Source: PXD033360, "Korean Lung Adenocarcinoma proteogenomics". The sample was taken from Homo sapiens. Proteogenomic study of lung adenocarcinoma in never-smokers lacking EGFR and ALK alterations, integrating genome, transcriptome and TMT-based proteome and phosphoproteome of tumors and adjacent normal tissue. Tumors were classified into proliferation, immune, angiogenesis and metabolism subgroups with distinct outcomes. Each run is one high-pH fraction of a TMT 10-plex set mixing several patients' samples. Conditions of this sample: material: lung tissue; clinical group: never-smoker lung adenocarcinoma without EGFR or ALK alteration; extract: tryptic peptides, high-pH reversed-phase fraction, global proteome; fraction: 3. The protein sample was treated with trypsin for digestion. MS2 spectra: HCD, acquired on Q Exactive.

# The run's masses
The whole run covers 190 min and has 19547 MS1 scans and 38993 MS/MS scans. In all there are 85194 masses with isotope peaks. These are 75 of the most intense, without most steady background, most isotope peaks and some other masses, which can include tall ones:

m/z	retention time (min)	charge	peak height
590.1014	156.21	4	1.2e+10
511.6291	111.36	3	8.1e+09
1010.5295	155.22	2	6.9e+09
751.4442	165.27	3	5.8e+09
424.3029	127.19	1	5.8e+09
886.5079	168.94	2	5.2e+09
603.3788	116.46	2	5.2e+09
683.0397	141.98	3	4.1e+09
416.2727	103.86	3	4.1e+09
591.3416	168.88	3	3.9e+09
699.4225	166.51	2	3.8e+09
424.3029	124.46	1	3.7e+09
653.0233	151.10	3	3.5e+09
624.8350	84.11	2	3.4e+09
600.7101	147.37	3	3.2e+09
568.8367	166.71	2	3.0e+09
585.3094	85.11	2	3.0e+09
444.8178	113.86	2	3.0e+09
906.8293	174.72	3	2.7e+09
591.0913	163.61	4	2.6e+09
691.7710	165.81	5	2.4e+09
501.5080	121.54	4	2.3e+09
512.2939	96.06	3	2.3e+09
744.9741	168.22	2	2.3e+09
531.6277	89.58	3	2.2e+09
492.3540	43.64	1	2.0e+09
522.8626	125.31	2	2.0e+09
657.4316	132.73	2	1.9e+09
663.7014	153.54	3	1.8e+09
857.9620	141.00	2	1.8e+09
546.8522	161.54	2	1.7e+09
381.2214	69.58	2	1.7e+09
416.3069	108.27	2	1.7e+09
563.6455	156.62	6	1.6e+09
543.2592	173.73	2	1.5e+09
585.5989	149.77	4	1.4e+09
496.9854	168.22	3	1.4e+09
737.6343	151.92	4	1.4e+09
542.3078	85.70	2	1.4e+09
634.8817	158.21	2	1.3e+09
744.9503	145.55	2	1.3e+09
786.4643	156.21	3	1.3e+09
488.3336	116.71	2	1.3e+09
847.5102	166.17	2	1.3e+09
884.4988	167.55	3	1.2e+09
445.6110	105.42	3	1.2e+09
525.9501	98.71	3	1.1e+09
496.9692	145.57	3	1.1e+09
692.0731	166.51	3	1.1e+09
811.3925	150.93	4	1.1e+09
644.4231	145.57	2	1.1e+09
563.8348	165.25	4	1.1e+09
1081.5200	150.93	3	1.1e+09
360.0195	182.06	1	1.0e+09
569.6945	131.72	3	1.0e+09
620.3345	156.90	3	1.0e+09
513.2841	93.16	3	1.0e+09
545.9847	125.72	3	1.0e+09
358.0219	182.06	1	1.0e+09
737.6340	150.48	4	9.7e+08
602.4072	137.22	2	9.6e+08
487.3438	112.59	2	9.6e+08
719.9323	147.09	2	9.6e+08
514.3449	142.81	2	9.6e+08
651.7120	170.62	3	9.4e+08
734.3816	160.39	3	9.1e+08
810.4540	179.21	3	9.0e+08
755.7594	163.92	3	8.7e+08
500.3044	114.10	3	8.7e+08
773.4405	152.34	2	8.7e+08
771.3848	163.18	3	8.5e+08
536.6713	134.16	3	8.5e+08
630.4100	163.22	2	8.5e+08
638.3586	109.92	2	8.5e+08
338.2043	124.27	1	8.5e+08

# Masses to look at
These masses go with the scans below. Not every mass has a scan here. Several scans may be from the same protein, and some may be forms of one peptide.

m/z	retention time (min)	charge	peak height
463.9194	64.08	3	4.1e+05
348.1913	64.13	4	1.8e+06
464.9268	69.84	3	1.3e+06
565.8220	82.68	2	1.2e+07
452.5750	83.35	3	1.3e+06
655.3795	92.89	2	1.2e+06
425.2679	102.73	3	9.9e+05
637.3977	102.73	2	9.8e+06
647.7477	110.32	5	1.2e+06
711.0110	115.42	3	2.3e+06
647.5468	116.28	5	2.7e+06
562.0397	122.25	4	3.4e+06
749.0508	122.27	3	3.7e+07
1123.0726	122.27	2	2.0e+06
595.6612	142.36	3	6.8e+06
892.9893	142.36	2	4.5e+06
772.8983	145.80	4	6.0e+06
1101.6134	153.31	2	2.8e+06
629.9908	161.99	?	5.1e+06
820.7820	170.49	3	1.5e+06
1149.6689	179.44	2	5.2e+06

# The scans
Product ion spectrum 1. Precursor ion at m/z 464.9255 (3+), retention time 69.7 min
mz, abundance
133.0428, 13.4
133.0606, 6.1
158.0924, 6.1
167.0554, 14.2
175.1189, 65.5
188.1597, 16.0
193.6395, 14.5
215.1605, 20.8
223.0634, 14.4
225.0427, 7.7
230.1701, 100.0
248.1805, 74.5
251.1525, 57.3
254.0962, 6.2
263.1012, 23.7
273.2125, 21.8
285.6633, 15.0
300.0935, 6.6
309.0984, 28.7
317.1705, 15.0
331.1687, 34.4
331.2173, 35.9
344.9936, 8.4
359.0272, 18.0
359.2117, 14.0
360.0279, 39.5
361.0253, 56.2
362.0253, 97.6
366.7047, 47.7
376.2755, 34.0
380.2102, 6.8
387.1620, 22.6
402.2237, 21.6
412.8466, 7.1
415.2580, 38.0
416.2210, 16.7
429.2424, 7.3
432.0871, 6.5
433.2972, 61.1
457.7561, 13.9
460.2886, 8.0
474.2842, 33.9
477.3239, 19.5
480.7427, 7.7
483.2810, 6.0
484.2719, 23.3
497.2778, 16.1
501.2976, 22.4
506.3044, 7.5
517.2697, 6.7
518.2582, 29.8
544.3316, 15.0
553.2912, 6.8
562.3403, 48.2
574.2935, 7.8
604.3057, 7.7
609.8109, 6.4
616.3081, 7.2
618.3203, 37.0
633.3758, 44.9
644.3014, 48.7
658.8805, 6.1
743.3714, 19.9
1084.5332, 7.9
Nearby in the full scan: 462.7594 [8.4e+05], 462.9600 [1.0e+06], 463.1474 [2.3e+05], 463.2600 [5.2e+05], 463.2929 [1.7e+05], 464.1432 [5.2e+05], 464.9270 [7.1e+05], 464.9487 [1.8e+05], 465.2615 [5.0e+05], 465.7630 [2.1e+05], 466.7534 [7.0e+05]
Match: [TMT6plex]-RDC[Carbamidomethyl]VAEGK[TMT6plex]
Confidence: 0.99
What each peak is: whole tag (230.1701); y2 (433.2972); b2++ (251.1525); b3-NH3 (644.3014); y3 (562.3403); y4 (633.3758); b3++ (331.1687); y1 (376.2755); b2-NH3 (484.2719); b2 (501.2976); b4-NH3 (743.3714); b5++ (416.2210); y3-H2O (544.3316); b1++ (193.6395); C(cam) immonium (133.0428); b6++ (480.7427)

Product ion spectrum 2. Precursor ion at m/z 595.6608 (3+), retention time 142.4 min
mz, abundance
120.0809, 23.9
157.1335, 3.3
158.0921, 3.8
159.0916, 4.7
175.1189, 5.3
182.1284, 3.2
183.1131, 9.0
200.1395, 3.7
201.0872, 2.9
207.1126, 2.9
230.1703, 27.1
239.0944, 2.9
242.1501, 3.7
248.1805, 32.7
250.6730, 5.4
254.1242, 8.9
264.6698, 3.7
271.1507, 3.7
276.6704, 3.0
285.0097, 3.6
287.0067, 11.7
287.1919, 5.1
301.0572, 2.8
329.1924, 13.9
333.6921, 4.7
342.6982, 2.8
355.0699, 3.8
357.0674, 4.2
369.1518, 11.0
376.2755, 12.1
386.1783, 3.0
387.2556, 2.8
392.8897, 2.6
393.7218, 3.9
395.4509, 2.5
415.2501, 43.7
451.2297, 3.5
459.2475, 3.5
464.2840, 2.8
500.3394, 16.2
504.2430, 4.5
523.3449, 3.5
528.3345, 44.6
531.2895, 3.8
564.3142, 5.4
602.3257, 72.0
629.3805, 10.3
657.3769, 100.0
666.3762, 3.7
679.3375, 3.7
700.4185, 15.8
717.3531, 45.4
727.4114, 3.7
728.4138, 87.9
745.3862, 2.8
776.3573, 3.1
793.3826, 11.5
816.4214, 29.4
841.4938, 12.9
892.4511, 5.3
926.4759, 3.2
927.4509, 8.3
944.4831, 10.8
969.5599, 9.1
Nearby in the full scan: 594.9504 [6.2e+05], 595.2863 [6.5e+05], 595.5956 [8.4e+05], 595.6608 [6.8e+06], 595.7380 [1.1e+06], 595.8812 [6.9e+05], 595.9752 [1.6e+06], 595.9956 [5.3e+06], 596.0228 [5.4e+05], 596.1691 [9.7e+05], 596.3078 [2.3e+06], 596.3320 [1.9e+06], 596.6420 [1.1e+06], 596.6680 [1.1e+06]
Match: [TMT6plex]-GQLEALQVDGGRLEA
Confidence: 0.99
What each peak is: b4 (657.3769); b5 (728.4138); y6 (602.3257); y7 (717.3531); b3 (528.3345); b2 (415.2501); y8 (816.4214); whole tag (230.1703); a3 (500.3394); a5 (700.4185); b6 (841.4938); y9 (944.4831); a4 (629.3805); b7 (969.5599); y9-NH3 (927.4509); b1 (287.1919); int. GGR (271.1507); int. QL (242.1501); y9-H2O (926.4759); int. DGGR (386.1783); y2-H2O (201.0872); a2 (387.2556)

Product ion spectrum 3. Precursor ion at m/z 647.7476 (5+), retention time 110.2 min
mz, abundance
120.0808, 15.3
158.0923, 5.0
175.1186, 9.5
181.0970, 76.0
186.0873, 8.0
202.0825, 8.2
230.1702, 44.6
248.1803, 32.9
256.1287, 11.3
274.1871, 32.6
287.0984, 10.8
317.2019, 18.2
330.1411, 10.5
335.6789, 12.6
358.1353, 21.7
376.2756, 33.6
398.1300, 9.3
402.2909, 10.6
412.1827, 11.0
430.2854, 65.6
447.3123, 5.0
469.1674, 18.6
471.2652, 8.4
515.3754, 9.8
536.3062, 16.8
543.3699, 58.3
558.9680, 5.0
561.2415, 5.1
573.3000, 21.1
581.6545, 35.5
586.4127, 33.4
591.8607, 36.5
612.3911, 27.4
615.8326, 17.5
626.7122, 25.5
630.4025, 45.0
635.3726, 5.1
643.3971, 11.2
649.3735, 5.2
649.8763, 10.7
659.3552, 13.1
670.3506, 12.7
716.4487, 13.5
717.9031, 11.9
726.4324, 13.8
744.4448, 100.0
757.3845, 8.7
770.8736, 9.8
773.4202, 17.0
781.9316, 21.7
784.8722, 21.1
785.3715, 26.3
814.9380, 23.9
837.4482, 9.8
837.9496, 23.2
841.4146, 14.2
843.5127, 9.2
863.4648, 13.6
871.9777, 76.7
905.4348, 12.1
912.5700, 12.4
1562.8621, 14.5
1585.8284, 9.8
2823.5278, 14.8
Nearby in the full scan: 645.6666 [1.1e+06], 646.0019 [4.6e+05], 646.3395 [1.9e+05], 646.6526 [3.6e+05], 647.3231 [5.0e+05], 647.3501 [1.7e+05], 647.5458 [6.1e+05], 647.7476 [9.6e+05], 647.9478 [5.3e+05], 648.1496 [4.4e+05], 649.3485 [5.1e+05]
Match: [TMT6plex]-SLLSNVEGDNAVPM[Oxidation]QHN[Deamidated]NRPTQPLK[TMT6plex]
Confidence: 0.75
Runners-up: [TMT6plex]-SLLSNVEGDNAVPM[Oxidation]QHNN[Deamidated]RPTQPLK[TMT6plex], probability 0.10; [TMT6plex]-SLLSNVEGDNAVP[Oxidation]MQHN[Deamidated]NRPTQPLK[TMT6plex], probability 0.10
What each peak is, assuming the first: b5 (744.4448); b2 (430.2854); b3 (543.3699); b4 (630.4025); whole tag (230.1702); y8++ (591.8607); y1 (376.2756); y3 (586.4127); b4-H2O (612.3911); y11++ (781.9316); int. GDNA (358.1353); b1 (317.2019); y11-NH3++ (773.4202); y11 (1562.8621); b5-H2O (726.4324); a5 (716.4487); y6 (912.5700); y10++ (717.9031); int. GDN (287.0984); a2 (402.2909); a3 (515.3754); b6 (843.5127); int. SN (202.0825); int. NA (186.0873); y9++ (649.3735); int. NA-CO (158.0923)

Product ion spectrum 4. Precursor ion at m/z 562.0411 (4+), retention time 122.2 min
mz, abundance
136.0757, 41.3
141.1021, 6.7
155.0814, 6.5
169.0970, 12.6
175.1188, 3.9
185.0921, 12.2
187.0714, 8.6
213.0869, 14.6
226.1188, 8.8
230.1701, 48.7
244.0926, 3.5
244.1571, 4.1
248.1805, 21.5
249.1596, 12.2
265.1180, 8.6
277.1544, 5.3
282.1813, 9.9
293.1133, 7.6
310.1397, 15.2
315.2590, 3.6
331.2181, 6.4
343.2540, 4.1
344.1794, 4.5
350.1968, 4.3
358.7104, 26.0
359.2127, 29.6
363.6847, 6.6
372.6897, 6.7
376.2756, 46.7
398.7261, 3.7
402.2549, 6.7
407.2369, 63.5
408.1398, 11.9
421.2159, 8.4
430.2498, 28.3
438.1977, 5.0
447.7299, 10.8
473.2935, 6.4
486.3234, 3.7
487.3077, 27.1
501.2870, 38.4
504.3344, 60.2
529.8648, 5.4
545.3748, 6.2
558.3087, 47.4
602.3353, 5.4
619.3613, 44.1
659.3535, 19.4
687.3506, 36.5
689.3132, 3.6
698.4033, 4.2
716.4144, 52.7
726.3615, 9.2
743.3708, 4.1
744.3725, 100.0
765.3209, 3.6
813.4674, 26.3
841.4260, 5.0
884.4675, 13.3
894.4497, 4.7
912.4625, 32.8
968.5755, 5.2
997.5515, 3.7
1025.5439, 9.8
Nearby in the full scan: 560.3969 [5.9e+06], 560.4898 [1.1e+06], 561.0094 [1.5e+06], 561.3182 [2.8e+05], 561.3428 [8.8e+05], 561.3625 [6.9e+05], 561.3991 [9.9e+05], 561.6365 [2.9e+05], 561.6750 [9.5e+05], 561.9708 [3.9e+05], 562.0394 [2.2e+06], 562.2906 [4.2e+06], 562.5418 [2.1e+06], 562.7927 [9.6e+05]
Match: [TMT6plex]-EAAGEGPALYEDPPDQK[TMT6plex]
Confidence: 0.99
What each peak is: b6 (744.3725); y5++ (407.2369); y2 (504.3344); y4 (716.4144); whole tag (230.1701); b4 (558.3087); y1 (376.2756); y3 (619.3613); Y immonium (136.0757); b3 (501.2870); b5 (687.3506); b8 (912.4625); b1 (359.2127); b2 (430.2498); y2-NH3 (487.3077); y5 (813.4674); y4++ (358.7104); a5 (659.3535); int. DPP (310.1397); int. DP (213.0869); a8 (884.4675); int. PA (169.0970); int. DP-CO (185.0921); int. LY-CO (249.1596); int. YED (408.1398); int. PAL (282.1813); b9 (1025.5439); b6-H2O (726.3615); int. GPA (226.1188); int. GE (187.0714); int. YE-CO (265.1180); int. YE (293.1133); a2 (402.2549); int. PA-CO (141.1021); int. GP (155.0814); a1 (331.2181); a3 (473.2935); y3-NH3 (602.3353); int. LY (277.1544); b7 (841.4260); int. PPDQ (438.1977); b8-H2O (894.4497); y4-NH3++ (350.1968); y4-H2O (698.4033); y2-NH3++ (244.1571); y2-H2O (486.3234); y5-NH3++ (398.7261); a9 (997.5515); int. PALYED (689.3132); int. DQ (244.0926)

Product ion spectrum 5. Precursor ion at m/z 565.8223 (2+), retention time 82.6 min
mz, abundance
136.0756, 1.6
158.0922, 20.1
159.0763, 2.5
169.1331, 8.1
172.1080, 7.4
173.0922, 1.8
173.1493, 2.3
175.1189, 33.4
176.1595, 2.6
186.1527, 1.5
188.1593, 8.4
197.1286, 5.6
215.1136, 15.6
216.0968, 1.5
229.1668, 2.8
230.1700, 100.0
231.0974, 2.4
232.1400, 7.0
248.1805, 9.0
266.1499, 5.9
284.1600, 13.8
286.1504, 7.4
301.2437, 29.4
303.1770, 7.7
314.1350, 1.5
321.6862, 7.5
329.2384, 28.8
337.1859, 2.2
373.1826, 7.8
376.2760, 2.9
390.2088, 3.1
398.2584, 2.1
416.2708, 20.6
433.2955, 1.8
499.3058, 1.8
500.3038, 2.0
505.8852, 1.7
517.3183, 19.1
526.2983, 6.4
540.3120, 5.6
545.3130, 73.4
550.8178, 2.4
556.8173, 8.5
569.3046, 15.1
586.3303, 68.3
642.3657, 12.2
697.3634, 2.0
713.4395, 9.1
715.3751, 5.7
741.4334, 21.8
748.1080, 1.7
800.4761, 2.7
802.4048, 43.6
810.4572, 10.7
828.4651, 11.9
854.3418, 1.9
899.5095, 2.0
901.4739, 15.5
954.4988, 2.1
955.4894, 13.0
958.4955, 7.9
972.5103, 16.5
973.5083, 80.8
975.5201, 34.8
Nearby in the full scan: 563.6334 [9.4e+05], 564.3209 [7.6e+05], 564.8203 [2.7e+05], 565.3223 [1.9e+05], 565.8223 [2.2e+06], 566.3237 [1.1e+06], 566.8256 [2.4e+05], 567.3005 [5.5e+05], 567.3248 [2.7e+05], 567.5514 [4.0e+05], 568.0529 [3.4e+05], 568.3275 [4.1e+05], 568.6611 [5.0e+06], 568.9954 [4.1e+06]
Match: [TMT6plex]-VSEPVSAGR
Confidence: 0.99
What each peak is: whole tag (230.1700); b3 (545.3130); y6 (586.3303); y8 (802.4048); y1 (175.1189); a1 (301.2437); b1 (329.2384); b5 (741.4334); b2 (416.2708); y1-NH3 (158.0922); a3 (517.3183); y2-NH3 (215.1136); y6-NH3 (569.3046); int. PVS (284.1600); b4 (642.3657); b6 (828.4651); b6-H2O (810.4572); a5 (713.4395); precursor-H2O++ (556.8173); int. PV-CO (169.1331); y4-NH3 (373.1826); y3 (303.1770); y3-NH3 (286.1504); y2 (232.1400); int. PVS-H2O (266.1499); y7 (715.3751); int. PV (197.1286); y4 (390.2088); a6 (800.4761); int. SA (159.0763); b2-H2O (398.2584); b7 (899.5095); y7-H2O (697.3634); int. SEP (314.1350); int. SAG (216.0968)

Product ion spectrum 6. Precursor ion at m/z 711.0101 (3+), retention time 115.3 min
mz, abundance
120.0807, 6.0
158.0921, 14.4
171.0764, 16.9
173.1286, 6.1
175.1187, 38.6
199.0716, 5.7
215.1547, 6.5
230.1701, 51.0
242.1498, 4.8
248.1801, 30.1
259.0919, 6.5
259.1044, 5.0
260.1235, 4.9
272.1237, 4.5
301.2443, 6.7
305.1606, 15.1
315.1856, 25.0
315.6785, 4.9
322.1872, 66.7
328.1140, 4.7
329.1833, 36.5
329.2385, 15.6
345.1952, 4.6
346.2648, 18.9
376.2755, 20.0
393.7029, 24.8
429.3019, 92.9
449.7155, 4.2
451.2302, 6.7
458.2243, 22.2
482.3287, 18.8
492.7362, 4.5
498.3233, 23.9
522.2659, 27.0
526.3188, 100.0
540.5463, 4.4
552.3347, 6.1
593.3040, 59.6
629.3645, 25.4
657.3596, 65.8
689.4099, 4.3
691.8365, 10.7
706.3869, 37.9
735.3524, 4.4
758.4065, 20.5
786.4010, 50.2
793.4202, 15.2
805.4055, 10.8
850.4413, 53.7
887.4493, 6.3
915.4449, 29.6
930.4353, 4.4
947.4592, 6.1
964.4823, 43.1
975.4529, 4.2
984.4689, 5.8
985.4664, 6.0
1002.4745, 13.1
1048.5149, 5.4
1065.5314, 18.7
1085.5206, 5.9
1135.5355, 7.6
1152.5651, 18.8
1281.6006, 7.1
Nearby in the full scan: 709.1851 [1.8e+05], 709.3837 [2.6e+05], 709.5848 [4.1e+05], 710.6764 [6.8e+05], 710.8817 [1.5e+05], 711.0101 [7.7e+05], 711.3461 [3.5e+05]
Match: [TMT6plex]-VMNM[Oxidation]EESTNGSLAAEFR
Confidence: 0.55
Runners-up: [TMT6plex]-VM[Oxidation]NMEESTNGSLAAEFR, probability 0.35
What each peak is, assuming the first: y2 (322.1872); b4-CH4SO (657.3596); y5 (593.3040); y8 (850.4413); whole tag (230.1701); b5-CH4SO (786.4010); y9 (964.4823); y1 (175.1187); y6 (706.3869); int. GSLA (329.1833); b6-CH4SO (915.4449); y4 (522.2659); y11 (1152.5651); y10 (1065.5314); b1 (329.2385); y7 (793.4202); y2-NH3 (305.1606); y1-NH3 (158.0921); b7-CH4SO (1002.4745); y11-NH3 (1135.5355); y12 (1281.6006); a1 (301.2443); y3 (451.2302); y9-NH3 (947.4592); F immonium (120.0807); y10-NH3 (1048.5149); int. NGS (259.1044); int. AAE (272.1237)

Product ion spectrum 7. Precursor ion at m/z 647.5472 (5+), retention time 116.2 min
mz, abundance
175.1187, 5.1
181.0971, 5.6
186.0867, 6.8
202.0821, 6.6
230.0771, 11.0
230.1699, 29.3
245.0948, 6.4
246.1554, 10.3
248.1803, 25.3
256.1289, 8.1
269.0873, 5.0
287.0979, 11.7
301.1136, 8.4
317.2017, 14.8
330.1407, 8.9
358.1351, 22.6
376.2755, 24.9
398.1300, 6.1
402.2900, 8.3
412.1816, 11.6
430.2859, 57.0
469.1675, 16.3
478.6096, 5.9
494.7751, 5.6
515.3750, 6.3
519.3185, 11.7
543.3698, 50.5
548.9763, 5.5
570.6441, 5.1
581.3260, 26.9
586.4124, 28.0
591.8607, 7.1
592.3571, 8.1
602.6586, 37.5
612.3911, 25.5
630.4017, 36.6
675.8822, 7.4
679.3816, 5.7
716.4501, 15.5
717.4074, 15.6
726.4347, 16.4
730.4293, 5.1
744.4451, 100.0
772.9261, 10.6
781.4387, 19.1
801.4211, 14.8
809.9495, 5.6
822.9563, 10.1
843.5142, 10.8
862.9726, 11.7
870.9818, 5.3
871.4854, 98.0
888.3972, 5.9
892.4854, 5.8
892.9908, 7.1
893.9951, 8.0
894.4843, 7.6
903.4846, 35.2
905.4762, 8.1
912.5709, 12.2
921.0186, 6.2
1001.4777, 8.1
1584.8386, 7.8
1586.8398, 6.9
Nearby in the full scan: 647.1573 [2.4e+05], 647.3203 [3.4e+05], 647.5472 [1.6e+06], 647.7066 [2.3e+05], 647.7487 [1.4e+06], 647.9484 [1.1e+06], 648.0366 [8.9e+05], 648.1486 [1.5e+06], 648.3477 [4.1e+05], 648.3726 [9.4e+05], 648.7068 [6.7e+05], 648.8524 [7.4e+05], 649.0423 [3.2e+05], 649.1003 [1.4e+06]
Match: [TMT6plex]-SLLSNVEGDNAVPM[Oxidation]QHNNRPTQPLK[TMT6plex]
Confidence: 0.99
What each peak is: b5 (744.4451); y13-CH4SO++ (871.4854); b2 (430.2859); b3 (543.3698); y13+++ (602.6586); b4 (630.4017); y13++ (903.4846); whole tag (230.1699); y3 (586.4124); b4-H2O (612.3911); y1 (376.2755); int. GDNA (358.1351); y11++ (781.4387); b5-H2O (726.4347); y10++ (717.4074); a5 (716.4501); b1 (317.2017); y6 (912.5709); int. GDN (287.0979); int. DN (230.0771); b6 (843.5142); y11-NH3++ (772.9261); int. DNA (301.1136); a2 (402.2900); y8++ isotope (592.3571); y13-H2O++ (894.4843); y8++ (591.8607); int. NA (186.0867); int. SN (202.0821); int. PM[Oxidation] (245.0948); a3 (515.3750); y10+++ (478.6096)

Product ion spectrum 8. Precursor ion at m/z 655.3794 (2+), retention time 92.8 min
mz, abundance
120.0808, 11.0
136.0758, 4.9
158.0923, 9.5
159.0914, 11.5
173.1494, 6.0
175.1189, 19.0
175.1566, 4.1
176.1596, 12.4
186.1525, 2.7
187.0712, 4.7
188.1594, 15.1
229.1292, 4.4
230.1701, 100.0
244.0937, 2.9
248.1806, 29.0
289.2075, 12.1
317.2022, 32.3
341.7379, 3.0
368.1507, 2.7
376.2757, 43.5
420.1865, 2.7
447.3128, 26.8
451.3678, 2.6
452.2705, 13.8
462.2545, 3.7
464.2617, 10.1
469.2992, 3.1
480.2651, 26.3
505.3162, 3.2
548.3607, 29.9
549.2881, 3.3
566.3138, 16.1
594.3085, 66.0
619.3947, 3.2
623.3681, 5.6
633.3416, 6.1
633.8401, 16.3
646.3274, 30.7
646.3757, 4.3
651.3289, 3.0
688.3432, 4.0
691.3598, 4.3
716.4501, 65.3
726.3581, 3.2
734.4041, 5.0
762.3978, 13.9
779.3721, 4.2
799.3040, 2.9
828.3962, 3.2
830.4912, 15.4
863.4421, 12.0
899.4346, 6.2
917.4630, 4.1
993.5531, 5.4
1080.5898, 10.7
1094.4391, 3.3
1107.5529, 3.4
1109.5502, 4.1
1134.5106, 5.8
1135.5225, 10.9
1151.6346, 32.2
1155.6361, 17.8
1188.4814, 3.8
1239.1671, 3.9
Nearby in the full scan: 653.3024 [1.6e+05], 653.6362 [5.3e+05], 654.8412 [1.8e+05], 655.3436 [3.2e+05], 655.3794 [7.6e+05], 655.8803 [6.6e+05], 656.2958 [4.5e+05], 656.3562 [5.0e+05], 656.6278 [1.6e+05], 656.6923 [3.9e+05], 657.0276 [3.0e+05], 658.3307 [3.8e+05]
Match: [TMT6plex]-SYNPATAK[TMT6plex]
Confidence: 0.99
What each peak is: whole tag (230.1701); b3 (594.3085); y5 (716.4501); y1 (376.2757); b1 (317.2022); y3 (548.3607); y2 (447.3128); b2 (480.2651); a3 (566.3138); y6 (830.4912); b5 (762.3978); a2 (452.2705); a1 (289.2075); b6 (863.4421); y7 (993.5531); a5 (734.4041); Y immonium (136.0758); precursor-H2O++ (646.3757); b4 (691.3598); b7-NH3 (917.4630); b2-H2O (462.2545); y4 (619.3947)

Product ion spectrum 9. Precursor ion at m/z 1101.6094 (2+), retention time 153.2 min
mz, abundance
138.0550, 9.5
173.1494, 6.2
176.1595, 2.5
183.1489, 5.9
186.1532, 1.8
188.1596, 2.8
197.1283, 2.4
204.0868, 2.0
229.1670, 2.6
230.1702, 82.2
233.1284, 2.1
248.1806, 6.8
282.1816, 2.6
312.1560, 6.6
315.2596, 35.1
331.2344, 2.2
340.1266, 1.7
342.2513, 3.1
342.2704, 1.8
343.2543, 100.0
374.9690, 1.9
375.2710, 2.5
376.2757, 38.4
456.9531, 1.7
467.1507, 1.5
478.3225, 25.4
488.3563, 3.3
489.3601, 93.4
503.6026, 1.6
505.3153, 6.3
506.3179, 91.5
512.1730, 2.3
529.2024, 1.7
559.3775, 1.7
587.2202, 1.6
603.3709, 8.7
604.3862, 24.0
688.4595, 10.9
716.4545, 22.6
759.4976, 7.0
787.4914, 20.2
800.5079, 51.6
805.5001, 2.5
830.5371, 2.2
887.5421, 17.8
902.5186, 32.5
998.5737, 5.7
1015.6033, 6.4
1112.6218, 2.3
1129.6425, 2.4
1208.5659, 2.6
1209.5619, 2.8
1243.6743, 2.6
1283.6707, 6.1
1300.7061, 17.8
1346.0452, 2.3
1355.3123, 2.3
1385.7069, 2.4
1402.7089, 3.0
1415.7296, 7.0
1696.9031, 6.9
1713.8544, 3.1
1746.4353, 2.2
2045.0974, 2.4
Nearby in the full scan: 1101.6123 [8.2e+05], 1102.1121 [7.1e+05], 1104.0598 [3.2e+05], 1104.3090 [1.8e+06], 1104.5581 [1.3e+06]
Match: [TMT6plex]-LYPIAN[Deamidated]GNNQSPVDIK[TMT6plex]
Confidence: 0.99
What each peak is: b1 (343.2543); y2 (489.3601); b2 (506.3179); whole tag (230.1702); y5 (800.5079); y1 (376.2757); a1 (315.2596); b6 (902.5186); a2 (478.3225); y3 (604.3862); b4 (716.4545); b5 (787.4914); y6 (887.5421); y10 (1300.7061); a4 (688.4595); b3 (603.3709); y11 (1415.7296); a5 (759.4976); y14 (1696.9031); int. PVD (312.1560); y7 (1015.6033); y10-NH3 (1283.6707); y7-NH3 (998.5737); b14 (1713.8544); b11 (1402.7089); int. PIA (282.1816); y9 (1243.6743); int. PV (197.1283); y8 (1129.6425); y8-NH3 (1112.6218)

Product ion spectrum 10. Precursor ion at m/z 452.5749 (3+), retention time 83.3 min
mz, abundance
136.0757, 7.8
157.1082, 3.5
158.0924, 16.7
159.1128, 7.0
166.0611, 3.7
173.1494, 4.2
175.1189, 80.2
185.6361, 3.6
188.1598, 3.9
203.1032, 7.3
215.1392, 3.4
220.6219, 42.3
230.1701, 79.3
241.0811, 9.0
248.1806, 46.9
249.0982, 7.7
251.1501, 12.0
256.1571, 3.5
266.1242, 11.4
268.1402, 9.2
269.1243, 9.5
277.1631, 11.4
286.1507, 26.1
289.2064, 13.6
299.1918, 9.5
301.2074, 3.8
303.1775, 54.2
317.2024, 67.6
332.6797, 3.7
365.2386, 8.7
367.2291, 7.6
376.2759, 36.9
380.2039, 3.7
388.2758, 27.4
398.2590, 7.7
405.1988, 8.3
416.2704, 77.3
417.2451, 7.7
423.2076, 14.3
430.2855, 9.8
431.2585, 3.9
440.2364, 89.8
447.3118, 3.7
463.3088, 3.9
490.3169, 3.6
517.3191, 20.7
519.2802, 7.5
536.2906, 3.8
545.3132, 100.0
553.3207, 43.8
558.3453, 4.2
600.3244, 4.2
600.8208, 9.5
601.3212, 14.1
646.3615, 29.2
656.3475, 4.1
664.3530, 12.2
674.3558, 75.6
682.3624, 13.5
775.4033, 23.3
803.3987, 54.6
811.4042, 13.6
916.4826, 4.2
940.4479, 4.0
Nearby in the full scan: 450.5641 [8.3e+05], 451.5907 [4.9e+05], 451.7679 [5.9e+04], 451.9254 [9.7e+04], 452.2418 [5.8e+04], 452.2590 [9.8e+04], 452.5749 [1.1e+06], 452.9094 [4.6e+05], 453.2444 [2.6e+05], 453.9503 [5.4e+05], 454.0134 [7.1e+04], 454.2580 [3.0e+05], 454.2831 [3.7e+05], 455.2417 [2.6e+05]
Match: [TMT6plex]-SVEEELHQR
Confidence: 0.99
What each peak is: b3 (545.3132); y3 (440.2364); y1 (175.1189); whole tag (230.1701); b2 (416.2704); b4 (674.3558); b1 (317.2024); b5 (803.3987); y2 (303.1775); y4 (553.3207); y3++ (220.6219); a4 (646.3615); a2 (388.2758); y2-NH3 (286.1507); a5 (775.4033); a3 (517.3191); y1-NH3 (158.0924); y3-NH3 (423.2076); y6 (811.4042); a1 (289.2064); y5 (682.3624); y5-H2O (664.3530); int. LH (251.1501); int. HQ (266.1242); y4++ (277.1631); b2-H2O (398.2590); b6 (916.4826); b4-H2O (656.3475); y7 (940.4479); y4-NH3 (536.2906); y5-H2O++ (332.6797); y1-H2O (157.1082)

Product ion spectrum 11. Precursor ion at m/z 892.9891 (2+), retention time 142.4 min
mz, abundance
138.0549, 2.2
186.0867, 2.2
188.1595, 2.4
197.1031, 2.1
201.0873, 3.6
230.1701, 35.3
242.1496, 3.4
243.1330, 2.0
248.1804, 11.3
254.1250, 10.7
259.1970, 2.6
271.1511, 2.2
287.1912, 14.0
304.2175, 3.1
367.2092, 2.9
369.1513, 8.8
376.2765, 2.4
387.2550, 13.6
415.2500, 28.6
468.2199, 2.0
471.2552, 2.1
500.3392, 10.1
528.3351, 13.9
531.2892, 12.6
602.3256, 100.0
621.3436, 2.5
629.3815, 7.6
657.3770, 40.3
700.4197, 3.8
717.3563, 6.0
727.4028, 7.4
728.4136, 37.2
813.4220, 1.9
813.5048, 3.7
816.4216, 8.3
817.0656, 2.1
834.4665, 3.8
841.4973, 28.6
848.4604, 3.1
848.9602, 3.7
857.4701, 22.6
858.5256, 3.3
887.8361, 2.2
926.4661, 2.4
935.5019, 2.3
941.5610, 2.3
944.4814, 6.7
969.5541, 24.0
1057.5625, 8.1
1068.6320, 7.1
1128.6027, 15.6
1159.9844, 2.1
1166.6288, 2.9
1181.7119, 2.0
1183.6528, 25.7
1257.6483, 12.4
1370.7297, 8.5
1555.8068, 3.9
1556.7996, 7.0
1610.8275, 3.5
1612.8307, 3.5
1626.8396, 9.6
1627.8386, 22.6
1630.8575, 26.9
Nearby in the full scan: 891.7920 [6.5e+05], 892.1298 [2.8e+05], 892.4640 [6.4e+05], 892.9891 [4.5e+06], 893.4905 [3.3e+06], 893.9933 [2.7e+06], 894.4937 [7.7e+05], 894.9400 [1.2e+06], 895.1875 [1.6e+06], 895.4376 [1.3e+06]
Same neutral mass as scan 2, in a different charge state and at about the same time. Recurring here: scan 2's b4, b5, b6, b7, y6, y7, y8 and y9.
Match: [TMT6plex]-GQLEALQVDGGRLEA
Confidence: 0.99
What each peak is: y6 (602.3256); b4 (657.3770); b5 (728.4136); whole tag (230.1701); b2 (415.2500); b6 (841.4973); b9 (1183.6528); b7 (969.5541); y11 (1128.6027); b1 (287.1912); b3 (528.3351); a2 (387.2550); y12 (1257.6483); a3 (500.3392); y13 (1370.7297); y8 (816.4216); y10 (1057.5625); a4 (629.3815); b12++ (727.4028); b8 (1068.6320); y9 (944.4814); y7 (717.3563); a5 (700.4197); b14++ isotope (848.9602); a6 (813.5048); y2-H2O (201.0873); int. QL (242.1496); b14++ (848.4604); b9-NH3 (1166.6288); a1 (259.1970); y9-H2O (926.4661); a7 (941.5610); int. GGR (271.1511); y4-NH3 (471.2552); int. LE (243.1330)

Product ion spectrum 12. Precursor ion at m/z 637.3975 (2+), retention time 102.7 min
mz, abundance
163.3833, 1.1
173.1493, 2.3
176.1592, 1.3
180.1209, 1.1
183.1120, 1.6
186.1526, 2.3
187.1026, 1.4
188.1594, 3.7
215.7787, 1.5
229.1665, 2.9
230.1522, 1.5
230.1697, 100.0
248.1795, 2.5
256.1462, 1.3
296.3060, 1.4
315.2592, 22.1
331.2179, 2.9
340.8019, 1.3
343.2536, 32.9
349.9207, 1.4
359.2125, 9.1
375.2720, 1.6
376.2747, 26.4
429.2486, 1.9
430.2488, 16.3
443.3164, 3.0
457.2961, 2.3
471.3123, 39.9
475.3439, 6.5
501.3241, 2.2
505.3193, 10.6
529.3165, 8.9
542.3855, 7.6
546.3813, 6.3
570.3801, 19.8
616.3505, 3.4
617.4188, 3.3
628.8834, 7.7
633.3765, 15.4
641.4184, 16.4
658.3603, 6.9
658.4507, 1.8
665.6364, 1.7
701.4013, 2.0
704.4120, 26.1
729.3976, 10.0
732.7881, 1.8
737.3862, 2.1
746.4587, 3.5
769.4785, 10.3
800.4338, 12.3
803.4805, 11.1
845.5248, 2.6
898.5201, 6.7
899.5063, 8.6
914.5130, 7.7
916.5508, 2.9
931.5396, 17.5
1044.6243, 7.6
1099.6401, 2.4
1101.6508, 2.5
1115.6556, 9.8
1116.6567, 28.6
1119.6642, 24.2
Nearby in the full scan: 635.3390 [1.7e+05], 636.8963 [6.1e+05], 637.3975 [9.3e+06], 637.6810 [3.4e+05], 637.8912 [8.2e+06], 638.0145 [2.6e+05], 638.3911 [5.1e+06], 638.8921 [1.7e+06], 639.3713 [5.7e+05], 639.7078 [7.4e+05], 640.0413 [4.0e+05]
Match: [TMT6plex]-IQVAQEK[TMT6plex]
Confidence: 0.99
What each peak is: whole tag (230.1697); b2 (471.3123); b1 (343.2536); y1 (376.2747); y4 (704.4120); a1 (315.2592); b3 (570.3801); y6 (931.5396); b4 (641.4184); y3 (633.3765); y5 (803.4805); y2 (505.3193); b5 (769.4785); precursor-NH3++ (628.8834); y6-NH3 (914.5130); a3 (542.3855); b6 (898.5201); y3-NH3 (616.3505); a2 (443.3164)
Further peaks fit a co-eluting peptide: [TMT6plex]-EAVEAAVK[TMT6plex] [z=2] - b2 (430.2488); y2 (475.3439); b3 (529.3165); y3 (546.3813); y4 (617.4188); b4 (658.3603); b5 (729.3976); y5 (746.4587); b6 (800.4338); y6 (845.5248); b7 (899.5063)

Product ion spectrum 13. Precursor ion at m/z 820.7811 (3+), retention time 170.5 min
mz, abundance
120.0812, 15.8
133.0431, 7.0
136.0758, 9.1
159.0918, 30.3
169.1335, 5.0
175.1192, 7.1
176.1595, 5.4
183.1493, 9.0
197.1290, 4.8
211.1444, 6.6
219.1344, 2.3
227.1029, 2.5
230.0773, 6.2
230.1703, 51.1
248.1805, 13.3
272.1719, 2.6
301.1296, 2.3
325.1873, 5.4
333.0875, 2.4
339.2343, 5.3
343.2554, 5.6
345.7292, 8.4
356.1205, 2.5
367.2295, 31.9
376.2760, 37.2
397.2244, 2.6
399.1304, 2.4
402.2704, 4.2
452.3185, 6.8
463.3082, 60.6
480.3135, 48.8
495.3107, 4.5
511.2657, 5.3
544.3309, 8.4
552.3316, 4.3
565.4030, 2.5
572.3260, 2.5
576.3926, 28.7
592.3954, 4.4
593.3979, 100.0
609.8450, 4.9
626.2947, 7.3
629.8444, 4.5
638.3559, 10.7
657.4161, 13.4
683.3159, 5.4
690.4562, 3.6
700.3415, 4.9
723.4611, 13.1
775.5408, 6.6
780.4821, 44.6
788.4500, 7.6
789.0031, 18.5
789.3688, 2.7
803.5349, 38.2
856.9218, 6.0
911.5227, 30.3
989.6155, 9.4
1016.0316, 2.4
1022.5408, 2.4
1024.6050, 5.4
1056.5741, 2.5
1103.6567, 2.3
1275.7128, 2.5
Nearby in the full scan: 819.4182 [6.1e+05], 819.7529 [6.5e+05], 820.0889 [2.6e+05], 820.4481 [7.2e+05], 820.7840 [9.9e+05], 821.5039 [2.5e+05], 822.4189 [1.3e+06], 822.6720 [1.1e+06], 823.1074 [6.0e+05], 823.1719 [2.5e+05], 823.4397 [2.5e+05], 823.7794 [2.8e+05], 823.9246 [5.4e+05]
Match: [TMT6plex]-HLLPLWNDGC[Carbamidomethyl]IMGFISK[TMT6plex] via the M+1 peak
Confidence: 0.99
What each peak is: b3 (593.3979); y2 (463.3082); whole tag (230.1703); b2 (480.3135); y5 (780.4821); b5 (803.5349); y1 (376.2760); b1 (367.2295); W immonium (159.0918); y6 (911.5227); y3 (576.3926); F immonium (120.0812); y4 (723.4611); b9++ (638.3559); b6 (989.6155); int. LP-CO (183.1493); b4++ (345.7292); int. PLWND (626.2947); C(cam) immonium (133.0431); a2 (452.3185); int. LP (211.1444); a5 (775.5408); int. ND (230.0773); int. PLWNDG (683.3159); y7 (1024.6050); a1 (339.2343); int. PLWN (511.2657); b8++ (609.8450); b6++ (495.3107); b9-NH3++ (629.8444); b7++ (552.3316); b5++ (402.2704); b4 (690.4562); int. PLW (397.2244); a3 (565.4030); b9 (1275.7128); int. DGC[Carbamidomethyl] (333.0875); b7 (1103.6567); int. WN (301.1296)

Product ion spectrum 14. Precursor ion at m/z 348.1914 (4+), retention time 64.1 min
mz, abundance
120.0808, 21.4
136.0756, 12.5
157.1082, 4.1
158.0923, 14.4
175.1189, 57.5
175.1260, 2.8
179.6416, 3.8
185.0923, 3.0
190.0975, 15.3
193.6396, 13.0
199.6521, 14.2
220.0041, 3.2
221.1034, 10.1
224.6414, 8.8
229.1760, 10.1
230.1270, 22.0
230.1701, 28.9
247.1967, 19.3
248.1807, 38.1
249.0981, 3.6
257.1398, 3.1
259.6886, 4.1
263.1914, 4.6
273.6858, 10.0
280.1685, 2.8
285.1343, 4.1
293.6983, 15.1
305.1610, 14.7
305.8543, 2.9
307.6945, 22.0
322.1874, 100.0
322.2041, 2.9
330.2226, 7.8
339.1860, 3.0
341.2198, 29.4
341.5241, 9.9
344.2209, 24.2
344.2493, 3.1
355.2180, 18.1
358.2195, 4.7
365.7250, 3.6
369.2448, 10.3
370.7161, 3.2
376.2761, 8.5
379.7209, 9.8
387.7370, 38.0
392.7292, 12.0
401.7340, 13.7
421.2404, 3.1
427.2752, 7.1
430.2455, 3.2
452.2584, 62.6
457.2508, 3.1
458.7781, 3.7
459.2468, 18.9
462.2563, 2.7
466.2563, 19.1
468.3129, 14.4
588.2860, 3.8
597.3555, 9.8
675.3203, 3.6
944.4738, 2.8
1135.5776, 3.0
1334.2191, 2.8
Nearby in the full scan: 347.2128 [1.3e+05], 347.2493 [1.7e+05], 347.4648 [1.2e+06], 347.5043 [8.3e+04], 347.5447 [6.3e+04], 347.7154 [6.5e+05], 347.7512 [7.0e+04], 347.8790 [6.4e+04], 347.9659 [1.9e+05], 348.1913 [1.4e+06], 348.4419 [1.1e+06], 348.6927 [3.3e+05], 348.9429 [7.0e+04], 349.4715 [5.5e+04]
Match: [TMT6plex]-RVETSEHFR
Confidence: 0.99
What each peak is: y2 (322.1874); y1 (175.1189); whole tag (230.1701); y3++ (230.1270); b3++ (307.6945); F immonium (120.0808); b6++ (466.2563); y3 (459.2468); y2-NH3 (305.1610); y1-NH3 (158.0923); b2-NH3 (468.3129); b5++ (401.7340); b1++ (193.6396); b5-H2O++ (392.7292); b3-NH3 (597.3555); b4++ (358.2195); y1-H2O (157.1082); int. HF (285.1343); y4 (588.2860); y5 (675.3203); int. HF-CO (257.1398); b6-H2O++ (457.2508)

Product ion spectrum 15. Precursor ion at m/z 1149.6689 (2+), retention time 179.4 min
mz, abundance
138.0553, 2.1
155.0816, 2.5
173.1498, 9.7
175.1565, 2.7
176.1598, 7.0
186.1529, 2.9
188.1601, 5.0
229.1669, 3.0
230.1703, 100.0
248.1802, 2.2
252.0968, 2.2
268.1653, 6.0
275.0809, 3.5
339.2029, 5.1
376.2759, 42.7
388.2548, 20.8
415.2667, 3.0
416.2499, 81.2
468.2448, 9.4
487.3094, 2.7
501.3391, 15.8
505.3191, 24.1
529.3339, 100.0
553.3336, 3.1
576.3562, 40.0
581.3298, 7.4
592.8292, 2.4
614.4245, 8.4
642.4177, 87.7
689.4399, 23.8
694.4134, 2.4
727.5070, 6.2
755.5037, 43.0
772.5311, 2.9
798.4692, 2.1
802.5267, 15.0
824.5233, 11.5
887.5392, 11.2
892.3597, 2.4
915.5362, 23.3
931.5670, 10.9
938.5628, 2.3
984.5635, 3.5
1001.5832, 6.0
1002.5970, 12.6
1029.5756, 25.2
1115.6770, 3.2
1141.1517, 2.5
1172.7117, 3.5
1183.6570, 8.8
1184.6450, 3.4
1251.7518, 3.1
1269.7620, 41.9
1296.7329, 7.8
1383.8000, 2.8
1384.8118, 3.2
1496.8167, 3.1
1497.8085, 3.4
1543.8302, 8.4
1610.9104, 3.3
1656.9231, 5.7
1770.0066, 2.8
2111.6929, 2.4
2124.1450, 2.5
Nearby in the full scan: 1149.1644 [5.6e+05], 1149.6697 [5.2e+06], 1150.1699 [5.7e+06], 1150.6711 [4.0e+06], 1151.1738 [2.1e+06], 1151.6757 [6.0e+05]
Match: [TMT6plex]-WLLLC[Carbamidomethyl]NPGLAELIAEK[TMT6plex]
Confidence: 0.99
What each peak is: whole tag (230.1703); b2 (529.3339); b3 (642.4177); b1 (416.2499); b4 (755.5037); y1 (376.2759); y10 (1269.7620); y3 (576.3562); b6 (1029.5756); y2 (505.3191); y4 (689.4399); b5 (915.5362); a1 (388.2548); a2 (501.3391); y5 (802.5267); y7 (1002.5970); a5 (887.5392); y6 (931.5670); int. PGLAE (468.2448); b8 (1183.6570); a3 (614.4245); y12 (1543.8302); b9 (1296.7329); int. PGLAEL (581.3298); a4 (727.5070); int. PGL (268.1653); a6 (1001.5832); y13 (1656.9231); int. PGLA (339.2029); int. C[Carbamidomethyl]N (275.0809); y9 (1172.7117); b11 isotope (1497.8085); y11 isotope (1384.8118); b11 (1496.8167); y10-H2O (1251.7518); y11 (1383.8000); y14 (1770.0066); y2-H2O (487.3094); int. PG (155.0816); precursor-NH3++ (1141.1517)

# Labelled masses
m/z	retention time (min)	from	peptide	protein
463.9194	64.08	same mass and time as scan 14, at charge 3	[TMT6plex]-RVETSEHFR	TMPO
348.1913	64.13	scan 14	[TMT6plex]-RVETSEHFR	TMPO
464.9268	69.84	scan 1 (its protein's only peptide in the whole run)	[TMT6plex]-RDC[Carbamidomethyl]VAEGK[TMT6plex]	ERBB3 (rests on one peptide)
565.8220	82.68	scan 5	[TMT6plex]-VSEPVSAGR	ABI3BP
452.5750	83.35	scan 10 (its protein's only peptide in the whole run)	[TMT6plex]-SVEEELHQR	MAP4K3 (rests on one peptide)
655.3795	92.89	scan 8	[TMT6plex]-SYNPATAK[TMT6plex]	CA1
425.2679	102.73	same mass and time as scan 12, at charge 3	[TMT6plex]-IQVAQEK[TMT6plex]	STK10
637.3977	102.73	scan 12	[TMT6plex]-IQVAQEK[TMT6plex]	STK10
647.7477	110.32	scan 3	[TMT6plex]-SLLSNVEGDNAVPM[Oxidation]QHN[Deamidated]NRPTQPLK[TMT6plex] (site uncertain)	CA1
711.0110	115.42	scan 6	[TMT6plex]-VMNM[Oxidation]EESTNGSLAAEFR (site uncertain)	STAT1
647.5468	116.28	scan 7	[TMT6plex]-SLLSNVEGDNAVPM[Oxidation]QHNNRPTQPLK[TMT6plex]	CA1
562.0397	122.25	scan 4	[TMT6plex]-EAAGEGPALYEDPPDQK[TMT6plex]	APEX1
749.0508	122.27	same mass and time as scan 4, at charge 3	[TMT6plex]-EAAGEGPALYEDPPDQK[TMT6plex]	APEX1
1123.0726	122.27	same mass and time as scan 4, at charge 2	[TMT6plex]-EAAGEGPALYEDPPDQK[TMT6plex]	APEX1
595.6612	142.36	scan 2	[TMT6plex]-GQLEALQVDGGRLEA	KRT7 (or a close relative)
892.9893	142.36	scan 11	[TMT6plex]-GQLEALQVDGGRLEA	KRT7 (or a close relative)
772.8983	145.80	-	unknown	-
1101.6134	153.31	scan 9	[TMT6plex]-LYPIAN[Deamidated]GNNQSPVDIK[TMT6plex]	CA1
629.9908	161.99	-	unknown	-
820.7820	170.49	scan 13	[TMT6plex]-HLLPLWNDGC[Carbamidomethyl]IMGFISK[TMT6plex] via the M+1 peak	STAT1
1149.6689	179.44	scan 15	[TMT6plex]-WLLLC[Carbamidomethyl]NPGLAELIAEK[TMT6plex]	PYGL

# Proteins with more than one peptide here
- Scans 3, 7, 8 and 9: 3 peptides of Carbonic anhydrase 1 (CA1, P00915). These scans cover residues 20-35, 51-58 and 229-253 of its 261 residues.
- Scans 6 and 13: 2 peptides of Signal transducer and activator of transcription 1-alpha/beta (STAT1, P42224). These scans cover residues 389-405 and 568-584 of its 750 residues.